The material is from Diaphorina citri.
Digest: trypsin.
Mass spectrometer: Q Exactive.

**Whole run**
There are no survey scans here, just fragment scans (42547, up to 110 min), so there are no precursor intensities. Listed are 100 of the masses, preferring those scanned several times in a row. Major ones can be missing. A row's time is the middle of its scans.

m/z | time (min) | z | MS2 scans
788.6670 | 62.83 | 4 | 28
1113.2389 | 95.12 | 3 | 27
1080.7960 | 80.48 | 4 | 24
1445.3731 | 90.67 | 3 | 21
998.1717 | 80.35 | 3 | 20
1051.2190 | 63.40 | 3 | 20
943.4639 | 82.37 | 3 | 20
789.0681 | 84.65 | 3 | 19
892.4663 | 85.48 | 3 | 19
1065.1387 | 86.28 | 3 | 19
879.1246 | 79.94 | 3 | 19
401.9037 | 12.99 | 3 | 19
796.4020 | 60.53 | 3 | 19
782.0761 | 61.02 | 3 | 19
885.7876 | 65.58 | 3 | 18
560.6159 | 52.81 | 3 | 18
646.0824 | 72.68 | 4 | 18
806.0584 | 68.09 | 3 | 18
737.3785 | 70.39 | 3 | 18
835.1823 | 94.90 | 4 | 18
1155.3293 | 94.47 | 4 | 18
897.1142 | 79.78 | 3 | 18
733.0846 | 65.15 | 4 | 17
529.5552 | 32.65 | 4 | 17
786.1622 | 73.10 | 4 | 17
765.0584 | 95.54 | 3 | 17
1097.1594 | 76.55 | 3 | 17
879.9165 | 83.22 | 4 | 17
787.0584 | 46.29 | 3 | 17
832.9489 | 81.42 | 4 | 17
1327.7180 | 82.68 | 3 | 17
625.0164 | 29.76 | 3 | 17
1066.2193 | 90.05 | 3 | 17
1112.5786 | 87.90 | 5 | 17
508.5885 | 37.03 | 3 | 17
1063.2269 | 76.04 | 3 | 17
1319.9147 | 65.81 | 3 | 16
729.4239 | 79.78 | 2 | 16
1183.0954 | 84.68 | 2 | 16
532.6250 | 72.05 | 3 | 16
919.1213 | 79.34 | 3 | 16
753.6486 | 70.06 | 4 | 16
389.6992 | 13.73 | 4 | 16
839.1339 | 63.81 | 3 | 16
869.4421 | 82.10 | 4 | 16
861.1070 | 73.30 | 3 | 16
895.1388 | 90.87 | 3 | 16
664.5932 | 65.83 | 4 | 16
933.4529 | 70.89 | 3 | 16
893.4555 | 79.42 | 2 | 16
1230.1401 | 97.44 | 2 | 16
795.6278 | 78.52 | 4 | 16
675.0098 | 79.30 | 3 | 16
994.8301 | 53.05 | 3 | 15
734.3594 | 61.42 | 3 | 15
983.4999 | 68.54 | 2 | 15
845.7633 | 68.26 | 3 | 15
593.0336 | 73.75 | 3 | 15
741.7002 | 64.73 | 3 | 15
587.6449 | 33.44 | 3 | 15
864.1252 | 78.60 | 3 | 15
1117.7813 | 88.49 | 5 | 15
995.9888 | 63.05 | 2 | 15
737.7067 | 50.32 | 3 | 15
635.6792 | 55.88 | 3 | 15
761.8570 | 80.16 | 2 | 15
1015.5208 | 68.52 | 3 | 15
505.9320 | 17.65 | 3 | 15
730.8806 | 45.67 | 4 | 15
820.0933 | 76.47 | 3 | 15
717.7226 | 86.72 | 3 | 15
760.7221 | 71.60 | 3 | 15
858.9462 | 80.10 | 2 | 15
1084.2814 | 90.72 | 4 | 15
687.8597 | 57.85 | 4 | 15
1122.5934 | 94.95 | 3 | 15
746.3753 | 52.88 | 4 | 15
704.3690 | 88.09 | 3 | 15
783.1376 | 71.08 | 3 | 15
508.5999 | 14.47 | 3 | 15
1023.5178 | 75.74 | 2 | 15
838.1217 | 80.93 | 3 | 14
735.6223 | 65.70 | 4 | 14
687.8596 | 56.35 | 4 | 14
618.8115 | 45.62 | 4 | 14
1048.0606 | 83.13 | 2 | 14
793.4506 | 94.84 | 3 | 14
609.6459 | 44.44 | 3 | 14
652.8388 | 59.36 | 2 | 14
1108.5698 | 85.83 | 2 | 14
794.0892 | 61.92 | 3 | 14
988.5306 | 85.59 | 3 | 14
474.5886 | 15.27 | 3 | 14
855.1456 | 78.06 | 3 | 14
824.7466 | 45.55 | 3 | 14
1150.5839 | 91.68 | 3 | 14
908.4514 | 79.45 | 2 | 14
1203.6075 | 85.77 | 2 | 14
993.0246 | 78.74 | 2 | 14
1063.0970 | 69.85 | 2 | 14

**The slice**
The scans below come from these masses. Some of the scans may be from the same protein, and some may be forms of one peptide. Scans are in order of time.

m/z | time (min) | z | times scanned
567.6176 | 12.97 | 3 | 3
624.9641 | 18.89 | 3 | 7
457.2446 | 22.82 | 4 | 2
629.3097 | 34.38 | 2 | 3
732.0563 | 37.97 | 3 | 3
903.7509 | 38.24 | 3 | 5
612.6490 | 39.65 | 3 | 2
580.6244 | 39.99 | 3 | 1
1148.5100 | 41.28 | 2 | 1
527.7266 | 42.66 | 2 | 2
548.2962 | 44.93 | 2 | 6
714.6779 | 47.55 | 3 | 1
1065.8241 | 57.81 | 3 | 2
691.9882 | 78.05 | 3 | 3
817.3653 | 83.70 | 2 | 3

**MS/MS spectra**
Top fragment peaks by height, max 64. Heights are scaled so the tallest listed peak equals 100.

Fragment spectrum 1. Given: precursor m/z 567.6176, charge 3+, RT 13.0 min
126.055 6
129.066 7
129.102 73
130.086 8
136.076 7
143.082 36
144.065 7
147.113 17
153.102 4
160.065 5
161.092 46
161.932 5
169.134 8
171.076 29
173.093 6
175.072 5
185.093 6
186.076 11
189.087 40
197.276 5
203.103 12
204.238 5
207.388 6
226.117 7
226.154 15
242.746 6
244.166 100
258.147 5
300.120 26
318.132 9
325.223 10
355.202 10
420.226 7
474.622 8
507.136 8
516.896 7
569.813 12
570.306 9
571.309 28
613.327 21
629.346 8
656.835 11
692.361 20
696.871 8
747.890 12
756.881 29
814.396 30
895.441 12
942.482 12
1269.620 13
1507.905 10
Peak annotations: y(1) (147.11), y(2) (244.17), y(5) (571.31), y(7) (814.40), y(8) (942.48), y(10) 2+ (569.81), y(11) 2+ (613.33), y(12) 2+ (656.84), y(13) 2+ (692.36), y(14) 2+ (756.88), b(2) (189.09), b(3) (318.13), y(1)-H2O (129.10), y(1)-NH3 (130.09), y(2)-H2O (226.15), b(2)-H2O (171.08), b(3)-H2O (300.12), a(2) (161.09), internal-SS (175.07), internal-SP (185.09), internal-PVK (325.22)
Candidates, best first:
1. STEASSPVKNEPTEPK, 0.99
Protein: Y-box-binding protein 3 (LOC103507657, A0A1S4E9U0)

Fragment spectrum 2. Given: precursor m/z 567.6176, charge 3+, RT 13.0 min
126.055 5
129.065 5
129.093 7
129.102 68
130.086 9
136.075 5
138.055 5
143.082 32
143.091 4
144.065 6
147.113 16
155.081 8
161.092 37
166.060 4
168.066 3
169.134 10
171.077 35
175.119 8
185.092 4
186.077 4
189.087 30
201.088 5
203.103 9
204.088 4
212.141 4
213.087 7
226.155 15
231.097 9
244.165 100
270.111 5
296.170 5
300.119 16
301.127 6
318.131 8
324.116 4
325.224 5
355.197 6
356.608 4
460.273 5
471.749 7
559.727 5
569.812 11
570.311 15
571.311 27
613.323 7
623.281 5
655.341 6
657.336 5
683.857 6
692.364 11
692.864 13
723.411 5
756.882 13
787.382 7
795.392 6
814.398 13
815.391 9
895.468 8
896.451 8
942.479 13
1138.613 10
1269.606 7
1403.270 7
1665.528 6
Same precursor as scan 1 and at about the same time. Recurring here: scan 1's y(2), y(5), y(7), y(8), y(10) 2+, y(11) 2+, y(13) 2+ and y(14) 2+.
Peak annotations: y(1) (147.11), y(2) (244.17), y(5) (571.31), y(7) (814.40), y(8) (942.48), y(8) 2+ (471.75), y(10) (1138.61), y(10) 2+ (569.81), y(11) 2+ (613.32), y(13) 2+ (692.36), y(14) 2+ (756.88), b(2) (189.09), b(3) (318.13), y(1)-H2O (129.10), y(1)-NH3 (130.09), y(2)-H2O (226.16), y(3)-H2O (355.20), y(13)-NH3 2+ (683.86), b(2)-H2O (171.08), b(3)-H2O (300.12), a(2) (161.09), internal-SP (185.09), internal-EA (201.09), internal-TE-CO (203.10), internal-TE-H2O (213.09), internal-TE (231.10), internal-PVK (325.22), y(10) 2+ M+1 (570.31), y(13) 2+ M+1 (692.86)
Candidates, best first:
1. STEASSPVKNEPTEPK, 0.99
Protein: Y-box-binding protein 3 (LOC103507657, A0A1S4E9U0)

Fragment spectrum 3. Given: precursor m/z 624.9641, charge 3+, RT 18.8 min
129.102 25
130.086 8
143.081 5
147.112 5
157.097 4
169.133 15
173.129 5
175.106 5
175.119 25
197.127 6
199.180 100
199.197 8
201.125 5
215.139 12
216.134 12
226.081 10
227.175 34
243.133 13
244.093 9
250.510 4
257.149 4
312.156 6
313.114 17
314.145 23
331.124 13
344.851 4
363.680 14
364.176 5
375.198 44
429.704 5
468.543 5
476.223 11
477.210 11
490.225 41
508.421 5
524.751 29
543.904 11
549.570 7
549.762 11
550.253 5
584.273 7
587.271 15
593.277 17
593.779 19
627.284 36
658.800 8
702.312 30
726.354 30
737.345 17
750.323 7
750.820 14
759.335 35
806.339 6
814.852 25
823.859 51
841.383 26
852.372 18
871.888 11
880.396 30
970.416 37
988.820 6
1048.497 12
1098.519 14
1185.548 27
Peak annotations: none
Candidates, best first: not identified

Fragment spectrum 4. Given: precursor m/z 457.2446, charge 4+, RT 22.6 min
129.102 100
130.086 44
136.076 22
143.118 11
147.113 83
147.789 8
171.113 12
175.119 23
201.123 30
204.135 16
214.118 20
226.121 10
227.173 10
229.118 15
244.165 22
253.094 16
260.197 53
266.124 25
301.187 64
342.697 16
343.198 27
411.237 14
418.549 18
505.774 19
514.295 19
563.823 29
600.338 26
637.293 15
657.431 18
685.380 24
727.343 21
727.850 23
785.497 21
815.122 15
Peak annotations: none
Candidates, best first: no confident match

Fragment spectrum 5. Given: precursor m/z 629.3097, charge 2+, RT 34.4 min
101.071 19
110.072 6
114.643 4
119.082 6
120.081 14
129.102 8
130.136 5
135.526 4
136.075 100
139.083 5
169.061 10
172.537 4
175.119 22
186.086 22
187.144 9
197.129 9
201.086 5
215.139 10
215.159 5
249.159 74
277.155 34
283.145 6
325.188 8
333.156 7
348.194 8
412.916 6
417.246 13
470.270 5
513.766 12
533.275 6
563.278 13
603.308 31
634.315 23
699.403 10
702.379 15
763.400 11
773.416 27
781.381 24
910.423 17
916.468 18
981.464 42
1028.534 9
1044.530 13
Peak annotations: y(1) (175.12), y(5) (563.28), y(6) (634.32), y(7) (781.38), y(8) (910.42), y(9) (981.46), b(2) (277.16), b(3) (348.19), a(2) (249.16), internal-AE (201.09), imm F (120.08), imm Y (136.08)
Candidates, best first:
1. YLAEFATGTER, 0.99
Protein: LOW QUALITY PROTEIN: 14-3-3 protein epsilon (LOC103512747, A0A1S4EG41)

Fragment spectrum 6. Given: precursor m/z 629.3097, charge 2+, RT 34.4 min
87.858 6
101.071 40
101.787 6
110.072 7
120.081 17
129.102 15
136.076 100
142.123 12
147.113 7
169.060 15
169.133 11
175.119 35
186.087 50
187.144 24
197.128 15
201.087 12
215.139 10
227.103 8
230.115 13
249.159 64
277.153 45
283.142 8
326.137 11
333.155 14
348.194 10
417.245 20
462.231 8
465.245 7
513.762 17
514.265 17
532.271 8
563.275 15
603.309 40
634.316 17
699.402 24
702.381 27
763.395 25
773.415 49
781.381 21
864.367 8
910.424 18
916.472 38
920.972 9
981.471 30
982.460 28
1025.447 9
Same precursor as scan 5 and at about the same time. Shared peaks include scan 5's b(2), b(3), y(1), y(5), y(6), y(7), y(8) and y(9).
Peak annotations: y(1) (175.12), y(4) (462.23), y(5) (563.28), y(6) (634.32), y(7) (781.38), y(8) (910.42), y(9) (981.47), b(2) (277.15), b(3) (348.19), a(2) (249.16), internal-ATG (230.12), imm F (120.08), imm Y (136.08)
Candidates, best first:
1. YLAEFATGTER, 0.99
Protein: LOW QUALITY PROTEIN: 14-3-3 protein epsilon (LOC103512747, A0A1S4EG41)

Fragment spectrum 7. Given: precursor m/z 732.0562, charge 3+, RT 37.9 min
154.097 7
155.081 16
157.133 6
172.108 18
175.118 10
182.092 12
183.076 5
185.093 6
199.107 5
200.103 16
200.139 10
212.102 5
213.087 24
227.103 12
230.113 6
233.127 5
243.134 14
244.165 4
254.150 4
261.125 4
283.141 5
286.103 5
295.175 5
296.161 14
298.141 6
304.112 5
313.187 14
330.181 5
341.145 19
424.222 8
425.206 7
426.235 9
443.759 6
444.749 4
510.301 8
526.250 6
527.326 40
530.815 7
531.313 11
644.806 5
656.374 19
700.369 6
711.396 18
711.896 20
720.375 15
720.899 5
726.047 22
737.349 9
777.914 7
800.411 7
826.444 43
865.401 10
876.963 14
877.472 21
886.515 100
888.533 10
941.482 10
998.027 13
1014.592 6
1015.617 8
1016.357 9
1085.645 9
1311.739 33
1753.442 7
Peak annotations: none
Candidates, best first: not identified

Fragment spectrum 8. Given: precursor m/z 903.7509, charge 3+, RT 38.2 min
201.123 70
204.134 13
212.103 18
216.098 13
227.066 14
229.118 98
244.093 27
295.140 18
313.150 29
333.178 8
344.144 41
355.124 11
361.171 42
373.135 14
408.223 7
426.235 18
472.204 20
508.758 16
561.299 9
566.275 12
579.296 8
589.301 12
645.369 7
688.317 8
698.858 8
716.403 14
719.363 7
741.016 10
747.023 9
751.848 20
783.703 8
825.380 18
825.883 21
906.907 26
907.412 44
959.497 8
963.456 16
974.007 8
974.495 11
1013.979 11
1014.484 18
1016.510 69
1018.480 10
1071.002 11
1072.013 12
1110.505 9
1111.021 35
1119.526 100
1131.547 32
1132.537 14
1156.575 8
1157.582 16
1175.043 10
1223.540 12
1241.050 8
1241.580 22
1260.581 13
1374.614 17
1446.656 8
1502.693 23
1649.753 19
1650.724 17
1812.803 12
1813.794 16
Peak annotations: y(2) (204.13), y(3) (333.18), y(6) (645.37), y(7) (716.40), y(9) (959.50), y(10) (1016.51), y(10) 2+ (508.76), y(11) (1131.55), y(11) 2+ (566.28), y(12) (1260.58), y(13) (1374.61), y(15) (1502.69), y(15) 2+ (751.85), y(16) (1649.75), y(16) 2+ (825.38), y(17) (1812.80), y(17) 2+ (906.91), y(18) 2+ (963.46), y(19) 2+ (1013.98), y(20) 2+ (1071.00), y(21) 2+ (1119.53), y(23) 2+ (1241.05), b(2) (229.12), b(3) (344.14), b(4) (472.20), y(21)-H2O 2+ (1110.51), y(21)-NH3 2+ (1111.02), y(22)-NH3 2+ (1175.04), a(2) (201.12), internal-PN (212.10), internal-NT (216.10), internal-DQ (244.09), internal-PNT-H2O (295.14), internal-PNT (313.15), internal-EDQ-H2O (355.12), internal-EDQ (373.14), internal-PNTL (426.24), internal-PNTLY (589.30), y(16) 2+ M+1 (825.88), y(17) 2+ M+1 (907.41), y(19) 2+ M+1 (1014.48), y(17) M+1 (1813.79)
Candidates, best first:
1. VEDQPNTLYFGANEN[+0.9840]GNEAGRVEGK, 0.99
Protein: Pro-resilin-like (LOC103506880, A0A1S3CX47)

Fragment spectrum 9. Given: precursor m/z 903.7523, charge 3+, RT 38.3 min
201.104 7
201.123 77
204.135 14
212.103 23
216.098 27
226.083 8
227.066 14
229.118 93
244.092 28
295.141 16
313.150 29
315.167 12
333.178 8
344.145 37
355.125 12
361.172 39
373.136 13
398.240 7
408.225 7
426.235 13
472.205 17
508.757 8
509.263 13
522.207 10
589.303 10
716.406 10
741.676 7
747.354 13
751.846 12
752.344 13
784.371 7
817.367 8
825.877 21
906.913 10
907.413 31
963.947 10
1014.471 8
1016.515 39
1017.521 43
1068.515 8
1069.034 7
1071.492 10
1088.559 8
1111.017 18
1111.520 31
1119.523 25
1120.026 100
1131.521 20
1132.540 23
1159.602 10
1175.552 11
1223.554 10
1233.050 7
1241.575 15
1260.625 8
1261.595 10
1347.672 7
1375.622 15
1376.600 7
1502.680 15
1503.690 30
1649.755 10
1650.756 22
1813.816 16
Same precursor as scan 8 and at about the same time. Shared peaks include scan 8's y(7), y(10), y(10) 2+, y(15), y(15) 2+, y(16), y(17) 2+ and y(21) 2+.
Peak annotations: y(2) (204.14), y(3) (333.18), y(7) (716.41), y(10) (1016.52), y(10) 2+ (508.76), y(15) (1502.68), y(15) 2+ (751.85), y(16) (1649.76), y(17) 2+ (906.91), y(21) 2+ (1119.52), b(2) (229.12), b(3) (344.15), b(4) (472.21), y(3)-H2O (315.17), y(21)-NH3 2+ (1111.02), a(2) (201.12), internal-PNT-H2O (295.14), internal-PNT (313.15), internal-EDQ-H2O (355.13), internal-EDQ (373.14), internal-PNTL (426.24), internal-PNTLY (589.30), y(15) 2+ M+1 (752.34), y(10) M+1 (1017.52), y(21)-NH3 2+ M+1 (1111.52)
Candidates, best first:
1. VEDQPNTLYFGANEN[+0.9840]GNEAGRVEGK, 0.80
2. VEDQPNTLYFGAN[+0.9840]ENGNEAGRVEGK, 0.05
3. none of these, 0.15
These differ only in where the modification sits.
Protein: Pro-resilin-like (LOC103506880, A0A1S3CX47)

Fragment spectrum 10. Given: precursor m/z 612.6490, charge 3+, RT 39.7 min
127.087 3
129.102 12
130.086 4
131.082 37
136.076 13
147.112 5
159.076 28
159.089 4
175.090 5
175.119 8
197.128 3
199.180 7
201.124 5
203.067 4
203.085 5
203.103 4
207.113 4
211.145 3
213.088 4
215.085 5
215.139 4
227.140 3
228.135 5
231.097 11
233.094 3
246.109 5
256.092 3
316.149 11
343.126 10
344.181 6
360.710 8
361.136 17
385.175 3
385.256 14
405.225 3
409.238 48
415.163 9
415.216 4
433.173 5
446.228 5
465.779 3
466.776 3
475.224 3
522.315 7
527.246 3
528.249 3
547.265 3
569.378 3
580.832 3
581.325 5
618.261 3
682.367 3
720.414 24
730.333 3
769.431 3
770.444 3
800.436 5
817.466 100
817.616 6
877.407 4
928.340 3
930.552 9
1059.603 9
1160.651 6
Peak annotations: y(1) (175.12), y(3) (385.26), y(4) (522.32), y(6) (720.41), y(6) 2+ (360.71), y(7) (817.47), y(7) 2+ (409.24), y(8) (930.55), y(8) 2+ (465.78), y(9) (1059.60), y(10) (1160.65), b(2) (159.08), b(3) (246.11), b(4) (361.14), y(7)-NH3 (800.44), b(4)-H2O (343.13), b(6)-H2O (527.25), a(2) (131.08), internal-AM-CO (175.09), internal-SD (203.07), internal-AM (203.09), internal-TE-CO (203.10), internal-LP (211.15), internal-TE-H2O (213.09), internal-MT-H2O (215.09), internal-TE (231.10), internal-MT (233.09), internal-SDI (316.15), internal-TEL (344.18), internal-AMTE (433.17), internal-MTEL (475.22)
Candidates, best first:
1. SASDIAMTELPPTHPIR, 0.99
Protein: LOW QUALITY PROTEIN: 14-3-3 protein epsilon (LOC103512747, A0A1S4EG41)

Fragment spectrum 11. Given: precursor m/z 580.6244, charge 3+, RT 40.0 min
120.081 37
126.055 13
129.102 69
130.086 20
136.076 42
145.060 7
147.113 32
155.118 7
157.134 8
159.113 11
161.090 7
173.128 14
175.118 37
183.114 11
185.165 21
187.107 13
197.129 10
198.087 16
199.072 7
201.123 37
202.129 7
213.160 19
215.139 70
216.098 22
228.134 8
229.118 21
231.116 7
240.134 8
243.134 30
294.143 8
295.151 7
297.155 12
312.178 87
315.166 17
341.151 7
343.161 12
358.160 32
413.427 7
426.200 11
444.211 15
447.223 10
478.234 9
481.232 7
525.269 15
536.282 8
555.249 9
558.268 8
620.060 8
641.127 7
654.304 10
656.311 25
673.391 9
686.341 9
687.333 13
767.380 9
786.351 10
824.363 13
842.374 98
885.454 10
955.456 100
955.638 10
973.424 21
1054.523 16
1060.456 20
Peak annotations: y(1) (175.12), y(2) (312.18), y(5) (656.31), y(7) (842.37), y(8) (955.46), y(8) 2+ (478.23), y(9) (1054.52), b(2) (243.13), b(3) (358.16), b(6) (686.34), y(2)-NH3 (295.15), y(7)-H2O (824.36), a(2) (215.14), internal-TV-CO (173.13), internal-TV-H2O (183.11), internal-VI-CO (185.17), internal-NT-H2O (198.09), internal-TV (201.12), internal-VI (213.16), internal-NT (216.10), internal-LN (228.13), internal-DL (229.12), internal-NTV-H2O (297.16), internal-NTV (315.17), internal-DLN (343.16), internal-DLNT (444.21)
Candidates, best first:
1. IEDLNTVIGETQDHR, 0.99
Protein: V-type proton ATPase subunit a (LOC103512999, A0A3Q0J5X5)

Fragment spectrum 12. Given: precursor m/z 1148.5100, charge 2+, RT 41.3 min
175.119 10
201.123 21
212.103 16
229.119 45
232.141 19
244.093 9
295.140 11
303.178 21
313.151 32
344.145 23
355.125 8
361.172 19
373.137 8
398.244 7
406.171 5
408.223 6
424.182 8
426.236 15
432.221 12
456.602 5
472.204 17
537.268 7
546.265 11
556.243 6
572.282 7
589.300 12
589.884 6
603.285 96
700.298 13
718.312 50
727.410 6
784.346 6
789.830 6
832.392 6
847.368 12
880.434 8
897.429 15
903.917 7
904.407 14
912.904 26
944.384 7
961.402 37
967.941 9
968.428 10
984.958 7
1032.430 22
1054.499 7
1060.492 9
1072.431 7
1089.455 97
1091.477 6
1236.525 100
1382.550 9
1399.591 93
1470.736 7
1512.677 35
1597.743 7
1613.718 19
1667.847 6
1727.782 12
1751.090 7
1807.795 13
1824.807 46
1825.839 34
Relative to scan 8, this peptide measures about 413.23 Da lighter. The peaks in common include scan 8's b(2), b(3) and b(4). Shifted by that mass: scan 8's y(6) to 232.14 (y(2) here), y(7) to 303.18 (y(3) here), y(9) to 546.27 (y(5) here), y(10) to 603.29 (y(6) here), y(11) to 718.31 (y(7) here).
Peak annotations: y(1) (175.12), y(2) (232.14), y(3) (303.18), y(4) (432.22), y(5) (546.27), y(6) (603.29), y(7) (718.31), y(9) (961.40), y(10) (1032.43), y(11) (1089.46), y(12) (1236.53), y(13) (1399.59), y(13) 2+ (700.30), y(14) (1512.68), y(15) (1613.72), y(17) (1824.81), y(17) 2+ (912.90), b(2) (229.12), b(3) (344.15), b(4) (472.20), b(7) (784.35), b(8) (897.43), b(9) (1060.49), y(11)-NH3 (1072.43), y(13)-NH3 (1382.55), y(17)-NH3 (1807.80), y(18)-H2O 2+ (967.94), y(18)-NH3 2+ (968.43), a(2) (201.12), internal-PN (212.10), internal-DQ (244.09), internal-PNT-H2O (295.14), internal-PNT (313.15), internal-EDQ-H2O (355.13), internal-EDQ (373.14), internal-PNTL (426.24), internal-PNTLY (589.30)
Candidates, best first:
1. VEDQPNTLYFGANEN[+0.9840]GNEAGR, 0.99
Protein: Pro-resilin-like (LOC103506880, A0A1S3CX47)

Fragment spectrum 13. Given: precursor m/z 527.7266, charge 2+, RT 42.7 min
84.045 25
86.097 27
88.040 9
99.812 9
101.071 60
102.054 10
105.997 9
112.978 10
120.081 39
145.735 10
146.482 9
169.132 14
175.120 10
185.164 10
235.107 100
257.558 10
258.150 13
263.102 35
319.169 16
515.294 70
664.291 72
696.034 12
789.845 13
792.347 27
Peak annotations: y(4) (515.29), y(4) 2+ (258.15), y(6) (792.35), b(2) (263.10), a(2) (235.11), imm Q-NH3 (84.05), imm D (88.04), imm Q (101.07), imm F (120.08)
Candidates, best first:
1. FDC[+45.9877]QPDRK, 0.70
2. none of these, 0.30
Protein: Uncharacterized protein LOC103513223 isoform X1 (LOC103513223, A0A3Q0J6G1), if the peptide is right

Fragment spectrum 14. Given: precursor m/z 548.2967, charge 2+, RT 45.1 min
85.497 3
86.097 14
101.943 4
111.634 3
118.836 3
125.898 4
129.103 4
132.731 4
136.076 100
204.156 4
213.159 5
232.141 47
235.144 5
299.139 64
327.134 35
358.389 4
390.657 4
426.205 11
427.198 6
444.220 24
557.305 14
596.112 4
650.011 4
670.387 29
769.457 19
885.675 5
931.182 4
Peak annotations: y(2) (232.14), y(4) (444.22), y(5) (557.31), y(6) (670.39), y(7) (769.46), b(2) (327.13), b(3) (426.21), y(4)-NH3 (427.20), a(2) (299.14), internal-VL (213.16), imm L/I (86.10), imm Y (136.08)
Candidates, best first:
1. YYVLLPDGR, 0.99
Protein: Pro-resilin-like (LOC103506880, A0A1S3CX47)

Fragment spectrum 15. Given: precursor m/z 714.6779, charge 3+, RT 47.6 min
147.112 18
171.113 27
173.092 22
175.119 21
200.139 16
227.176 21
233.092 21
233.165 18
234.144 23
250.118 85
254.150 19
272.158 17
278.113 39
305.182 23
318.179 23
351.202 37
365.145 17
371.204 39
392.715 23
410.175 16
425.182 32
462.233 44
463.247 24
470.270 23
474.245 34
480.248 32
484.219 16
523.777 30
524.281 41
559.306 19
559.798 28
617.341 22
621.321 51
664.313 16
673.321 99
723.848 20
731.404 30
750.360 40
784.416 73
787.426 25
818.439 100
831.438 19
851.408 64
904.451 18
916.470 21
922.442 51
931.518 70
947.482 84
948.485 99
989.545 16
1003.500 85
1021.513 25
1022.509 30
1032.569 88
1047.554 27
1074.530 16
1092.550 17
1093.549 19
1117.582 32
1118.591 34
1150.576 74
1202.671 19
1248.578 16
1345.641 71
Peak annotations: y(1) (147.11), y(2) (234.14), y(3) (371.20), y(4) (470.27), y(5) (617.34), y(7) (831.44), y(9) (1074.53), y(11) (1248.58), y(12) (1345.64), y(12) 2+ (673.32), y(13) 2+ (723.85), b(4) (365.15), y(12)-H2O 2+ (664.31), y(14)-H2O 2+ (750.36)
Candidates, best first:
1. SGYGFIATPSSNEDVFVHSK, 0.99
Protein: Y-box-binding protein 3 (LOC103507657, A0A1S4E9U0)
Probable second peptide in the scan: KASSEPLAYVAVATESASASAK [z=3] - b(2) (200.14), y(3) (305.18), y(7) (621.32), b(8) (784.42), y(9) (851.41), y(10) (922.44), b(9) (947.48), y(11) (1021.51), y(12) (1092.55), b(11) (1117.58)

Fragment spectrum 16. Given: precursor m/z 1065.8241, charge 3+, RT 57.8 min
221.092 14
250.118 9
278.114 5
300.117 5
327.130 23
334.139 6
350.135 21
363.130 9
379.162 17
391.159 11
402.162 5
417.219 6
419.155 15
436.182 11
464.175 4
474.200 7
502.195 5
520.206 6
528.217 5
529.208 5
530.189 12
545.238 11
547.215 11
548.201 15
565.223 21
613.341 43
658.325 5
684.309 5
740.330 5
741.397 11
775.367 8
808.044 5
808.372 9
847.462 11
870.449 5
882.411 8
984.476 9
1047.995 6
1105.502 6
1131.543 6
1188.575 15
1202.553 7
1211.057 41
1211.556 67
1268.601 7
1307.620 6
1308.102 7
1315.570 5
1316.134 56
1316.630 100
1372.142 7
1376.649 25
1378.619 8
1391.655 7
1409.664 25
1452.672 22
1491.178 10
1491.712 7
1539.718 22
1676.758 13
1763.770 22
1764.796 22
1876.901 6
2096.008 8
Peak annotations: y(3) (417.22), y(5) (613.34), y(6) (741.40), y(7) (870.45), y(8) (984.48), y(9) (1131.54), y(10) (1188.58), y(12) (1376.65), y(13) (1539.72), y(14) (1676.76), y(15) (1763.77), y(15) 2+ (882.41), y(16) (1876.90), y(18) 2+ (1048.00), y(19) 2+ (1105.50), y(21) 2+ (1211.06), y(23) 2+ (1316.13), b(3) (379.16), b(4) (436.18), b(5) (565.22), b(7) (775.37), y(21)-NH3 2+ (1202.55), y(23)-NH3 2+ (1307.62), y(24)-NH3 2+ (1372.14), b(4)-NH3 (419.16), b(5)-H2O (547.22), b(5)-NH3 (548.20), internal-YG (221.09), internal-NY-CO (250.12), internal-NY (278.11), internal-PND (327.13), internal-DFA (334.14), internal-YGE (350.14), internal-FNE (391.16), internal-NYGE (464.18), internal-PNDF (474.20), internal-PNDFA (545.24), y(21) 2+ M+1 (1211.56), y(23) 2+ M+1 (1316.63)
Candidates, best first:
1. TNYGEPLPNDFAISHYGMGFNEQPVNQR, 0.99
Protein: NADH dehydrogenase [ubiquinone] 1 beta subcomplex subunit 8, mitochondrial-like (LOC103518075, A0A1S3DGS1)

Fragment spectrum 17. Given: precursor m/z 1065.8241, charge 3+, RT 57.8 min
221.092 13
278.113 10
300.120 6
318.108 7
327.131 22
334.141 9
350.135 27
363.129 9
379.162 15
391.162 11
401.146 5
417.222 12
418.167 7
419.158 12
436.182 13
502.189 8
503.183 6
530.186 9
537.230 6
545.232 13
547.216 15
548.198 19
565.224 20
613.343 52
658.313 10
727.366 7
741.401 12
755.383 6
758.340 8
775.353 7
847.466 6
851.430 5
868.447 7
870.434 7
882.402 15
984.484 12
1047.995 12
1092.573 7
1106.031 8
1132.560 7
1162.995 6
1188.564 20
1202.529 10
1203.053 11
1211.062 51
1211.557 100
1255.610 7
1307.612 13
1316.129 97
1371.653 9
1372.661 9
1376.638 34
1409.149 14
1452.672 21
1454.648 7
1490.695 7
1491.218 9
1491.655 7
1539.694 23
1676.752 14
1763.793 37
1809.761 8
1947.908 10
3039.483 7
The same precursor as scan 16 and at about the same time. Recurring here: scan 16's y(12), y(13), y(14), y(15), y(15) 2+, y(18) 2+, y(21) 2+ and y(23) 2+.
Peak annotations: y(3) (417.22), y(5) (613.34), y(6) (741.40), y(7) (870.43), y(8) (984.48), y(10) (1188.56), y(12) (1376.64), y(13) (1539.69), y(14) (1676.75), y(15) (1763.79), y(15) 2+ (882.40), y(17) (1947.91), y(18) 2+ (1048.00), y(21) 2+ (1211.06), y(23) 2+ (1316.13), y(25) 2+ (1409.15), y(26) 2+ (1490.70), b(3) (379.16), b(4) (436.18), b(5) (565.22), b(7) (775.35), y(21)-NH3 2+ (1202.53), y(23)-NH3 2+ (1307.61), y(24)-H2O 2+ (1371.65), b(4)-H2O (418.17), b(4)-NH3 (419.16), b(5)-H2O (547.22), b(5)-NH3 (548.20), b(7)-NH3 (758.34), a(5) (537.23), internal-YG (221.09), internal-NY (278.11), internal-PND (327.13), internal-DFA (334.14), internal-YGE (350.14), internal-FNE (391.16), internal-PNDFA (545.23), y(21) 2+ M+1 (1211.56)
Candidates, best first:
1. TNYGEPLPNDFAISHYGMGFNEQPVNQR, 0.99
Protein: NADH dehydrogenase [ubiquinone] 1 beta subcomplex subunit 8, mitochondrial-like (LOC103518075, A0A1S3DGS1)

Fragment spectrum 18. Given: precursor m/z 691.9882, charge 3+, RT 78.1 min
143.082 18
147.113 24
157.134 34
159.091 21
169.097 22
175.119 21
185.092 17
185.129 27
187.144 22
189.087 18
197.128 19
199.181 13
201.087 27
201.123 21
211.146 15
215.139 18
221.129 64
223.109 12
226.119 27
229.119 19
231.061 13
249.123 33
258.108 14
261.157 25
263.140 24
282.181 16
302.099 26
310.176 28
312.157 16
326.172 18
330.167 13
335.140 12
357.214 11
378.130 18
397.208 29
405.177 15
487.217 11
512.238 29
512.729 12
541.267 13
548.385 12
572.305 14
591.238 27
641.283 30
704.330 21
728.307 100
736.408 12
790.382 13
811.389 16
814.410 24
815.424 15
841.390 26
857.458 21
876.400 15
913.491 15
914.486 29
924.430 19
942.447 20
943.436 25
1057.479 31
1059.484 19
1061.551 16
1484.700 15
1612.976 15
Peak annotations: y(1) (147.11), y(2) (310.18), y(3) (397.21), y(4) (512.24), y(5) (641.28), y(6) (728.31), y(7) (841.39), y(8) (942.45), y(9) (1057.48), b(2) (143.08), b(4) (405.18), b(6) (591.24), b(7) (704.33), y(8)-H2O (924.43), internal-DDA (302.10), internal-LDT-H2O (312.16), internal-LDT (330.17), internal-FDD (378.13)
Candidates, best first:
1. AAFDDAIAELDTLSEDSYK, 0.99
Protein: LOW QUALITY PROTEIN: 14-3-3 protein epsilon (LOC103512747, A0A1S4EG41)

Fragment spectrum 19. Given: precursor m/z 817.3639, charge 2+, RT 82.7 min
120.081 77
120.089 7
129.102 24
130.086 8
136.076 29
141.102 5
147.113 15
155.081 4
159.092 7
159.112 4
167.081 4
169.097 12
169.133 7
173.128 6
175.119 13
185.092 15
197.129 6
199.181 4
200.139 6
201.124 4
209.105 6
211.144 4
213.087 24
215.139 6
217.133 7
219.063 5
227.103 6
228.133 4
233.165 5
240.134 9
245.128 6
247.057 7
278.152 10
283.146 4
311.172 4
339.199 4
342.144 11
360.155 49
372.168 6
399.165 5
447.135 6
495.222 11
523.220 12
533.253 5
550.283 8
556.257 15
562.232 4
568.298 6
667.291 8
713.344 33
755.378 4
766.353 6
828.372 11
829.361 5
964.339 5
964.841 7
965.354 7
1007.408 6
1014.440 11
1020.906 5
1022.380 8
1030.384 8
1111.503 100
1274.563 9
Peak annotations: y(1) (175.12), y(4) (550.28), y(5) (713.34), y(6) (828.37), y(7) (1014.44), y(8) (1111.50), y(8) 2+ (556.26), y(9) (1274.56), b(2) (213.09), b(3) (360.16), b(4) (523.22), y(4)-NH3 (533.25), b(3)-H2O (342.14), a(2) (185.09), a(4) (495.22), internal-PF-CO (217.13), internal-PF (245.13), internal-PWD (399.17), internal-YPWD (562.23), imm F (120.08), imm Y (136.08), imm W (159.09)
Candidates, best first:
1. DPFYPWDYPMFR, 0.99
Protein: NADH dehydrogenase [ubiquinone] 1 beta subcomplex subunit 8, mitochondrial-like (LOC103518075, A0A1S3DGS1)

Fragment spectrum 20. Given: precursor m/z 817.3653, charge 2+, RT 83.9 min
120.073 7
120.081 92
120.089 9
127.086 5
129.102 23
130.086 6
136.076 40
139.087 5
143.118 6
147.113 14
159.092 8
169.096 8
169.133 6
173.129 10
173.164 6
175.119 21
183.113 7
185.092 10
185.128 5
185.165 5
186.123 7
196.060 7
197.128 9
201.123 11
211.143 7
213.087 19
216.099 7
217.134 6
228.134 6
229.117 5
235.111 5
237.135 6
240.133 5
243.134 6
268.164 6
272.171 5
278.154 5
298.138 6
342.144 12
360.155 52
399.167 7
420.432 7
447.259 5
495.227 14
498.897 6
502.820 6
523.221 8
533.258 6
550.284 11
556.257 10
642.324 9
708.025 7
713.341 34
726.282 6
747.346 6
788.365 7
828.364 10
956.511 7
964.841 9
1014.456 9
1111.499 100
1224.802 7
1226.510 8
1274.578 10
The same precursor as scan 19. Shared peaks include that scan's y(1), y(4), y(5), y(6), y(7), y(8), y(8) 2+ and y(9).
Peak annotations: y(1) (175.12), y(4) (550.28), y(5) (713.34), y(6) (828.36), y(7) (1014.46), y(8) (1111.50), y(8) 2+ (556.26), y(9) (1274.58), b(2) (213.09), b(3) (360.16), b(4) (523.22), y(4)-NH3 (533.26), b(3)-H2O (342.14), a(2) (185.09), a(4) (495.23), internal-PWD (399.17), imm F (120.08), imm Y (136.08), imm W (159.09)
Candidates, best first:
1. DPFYPWDYPMFR, 0.99
Protein: NADH dehydrogenase [ubiquinone] 1 beta subcomplex subunit 8, mitochondrial-like (LOC103518075, A0A1S3DGS1)

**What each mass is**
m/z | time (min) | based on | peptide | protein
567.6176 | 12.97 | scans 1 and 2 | STEASSPVKNEPTEPK | Y-box-binding protein 3 (A0A1S4E9U0)
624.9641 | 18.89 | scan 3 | unknown | -
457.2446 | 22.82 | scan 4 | unknown | -
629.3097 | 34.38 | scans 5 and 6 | YLAEFATGTER | LOW QUALITY PROTEIN: 14-3-3 protein epsilon (A0A1S4EG41)
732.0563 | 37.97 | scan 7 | unknown | -
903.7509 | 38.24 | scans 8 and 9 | VEDQPNTLYFGANEN[+0.9840]GNEAGRVEGK | Pro-resilin-like (A0A1S3CX47)
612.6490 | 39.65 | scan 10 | SASDIAMTELPPTHPIR | LOW QUALITY PROTEIN: 14-3-3 protein epsilon (A0A1S4EG41)
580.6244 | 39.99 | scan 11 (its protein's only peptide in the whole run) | IEDLNTVIGETQDHR | V-type proton ATPase subunit a (A0A3Q0J5X5) (rests on one peptide)
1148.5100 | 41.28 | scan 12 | VEDQPNTLYFGANEN[+0.9840]GNEAGR | Pro-resilin-like (A0A1S3CX47)
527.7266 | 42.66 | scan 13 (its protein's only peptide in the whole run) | FDC[+45.9877]QPDRK (uncertain) | Uncharacterized protein LOC103513223 isoform X1 (A0A3Q0J6G1), if the peptide is right (rests on one peptide)
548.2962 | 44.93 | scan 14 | YYVLLPDGR | Pro-resilin-like (A0A1S3CX47)
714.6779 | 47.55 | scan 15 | SGYGFIATPSSNEDVFVHSK | Y-box-binding protein 3 (A0A1S4E9U0)
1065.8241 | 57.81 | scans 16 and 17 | TNYGEPLPNDFAISHYGMGFNEQPVNQR | NADH dehydrogenase [ubiquinone] 1 beta subcomplex subunit 8, mitochondrial-like (A0A1S3DGS1)
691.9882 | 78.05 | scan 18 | AAFDDAIAELDTLSEDSYK | LOW QUALITY PROTEIN: 14-3-3 protein epsilon (A0A1S4EG41)
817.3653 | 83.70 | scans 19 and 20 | DPFYPWDYPMFR | NADH dehydrogenase [ubiquinone] 1 beta subcomplex subunit 8, mitochondrial-like (A0A1S3DGS1)

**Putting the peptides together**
- Scans 1, 2 and 15: 2 peptides of Y-box-binding protein 3 (LOC103507657, A0A1S4E9U0). These scans cover residues 43-62 and 151-166 of its 172 residues.
- Scans 5, 6, 10 and 18: 3 peptides of LOW QUALITY PROTEIN: 14-3-3 protein epsilon (LOC103512747, A0A1S4EG41). These scans cover residues 129-139, 152-168 and 195-213 of its 280 residues.
- Scans 8, 9, 12 and 14: 3 peptides of Pro-resilin-like (LOC103506880, A0A1S3CX47). These scans cover residues 40-73 of its 119 residues.
- Scans 16, 17, 19 and 20: 2 peptides of NADH dehydrogenase [ubiquinone] 1 beta subcomplex subunit 8, mitochondrial-like (LOC103518075, A0A1S3DGS1). These scans cover residues 85-124 of its 176 residues.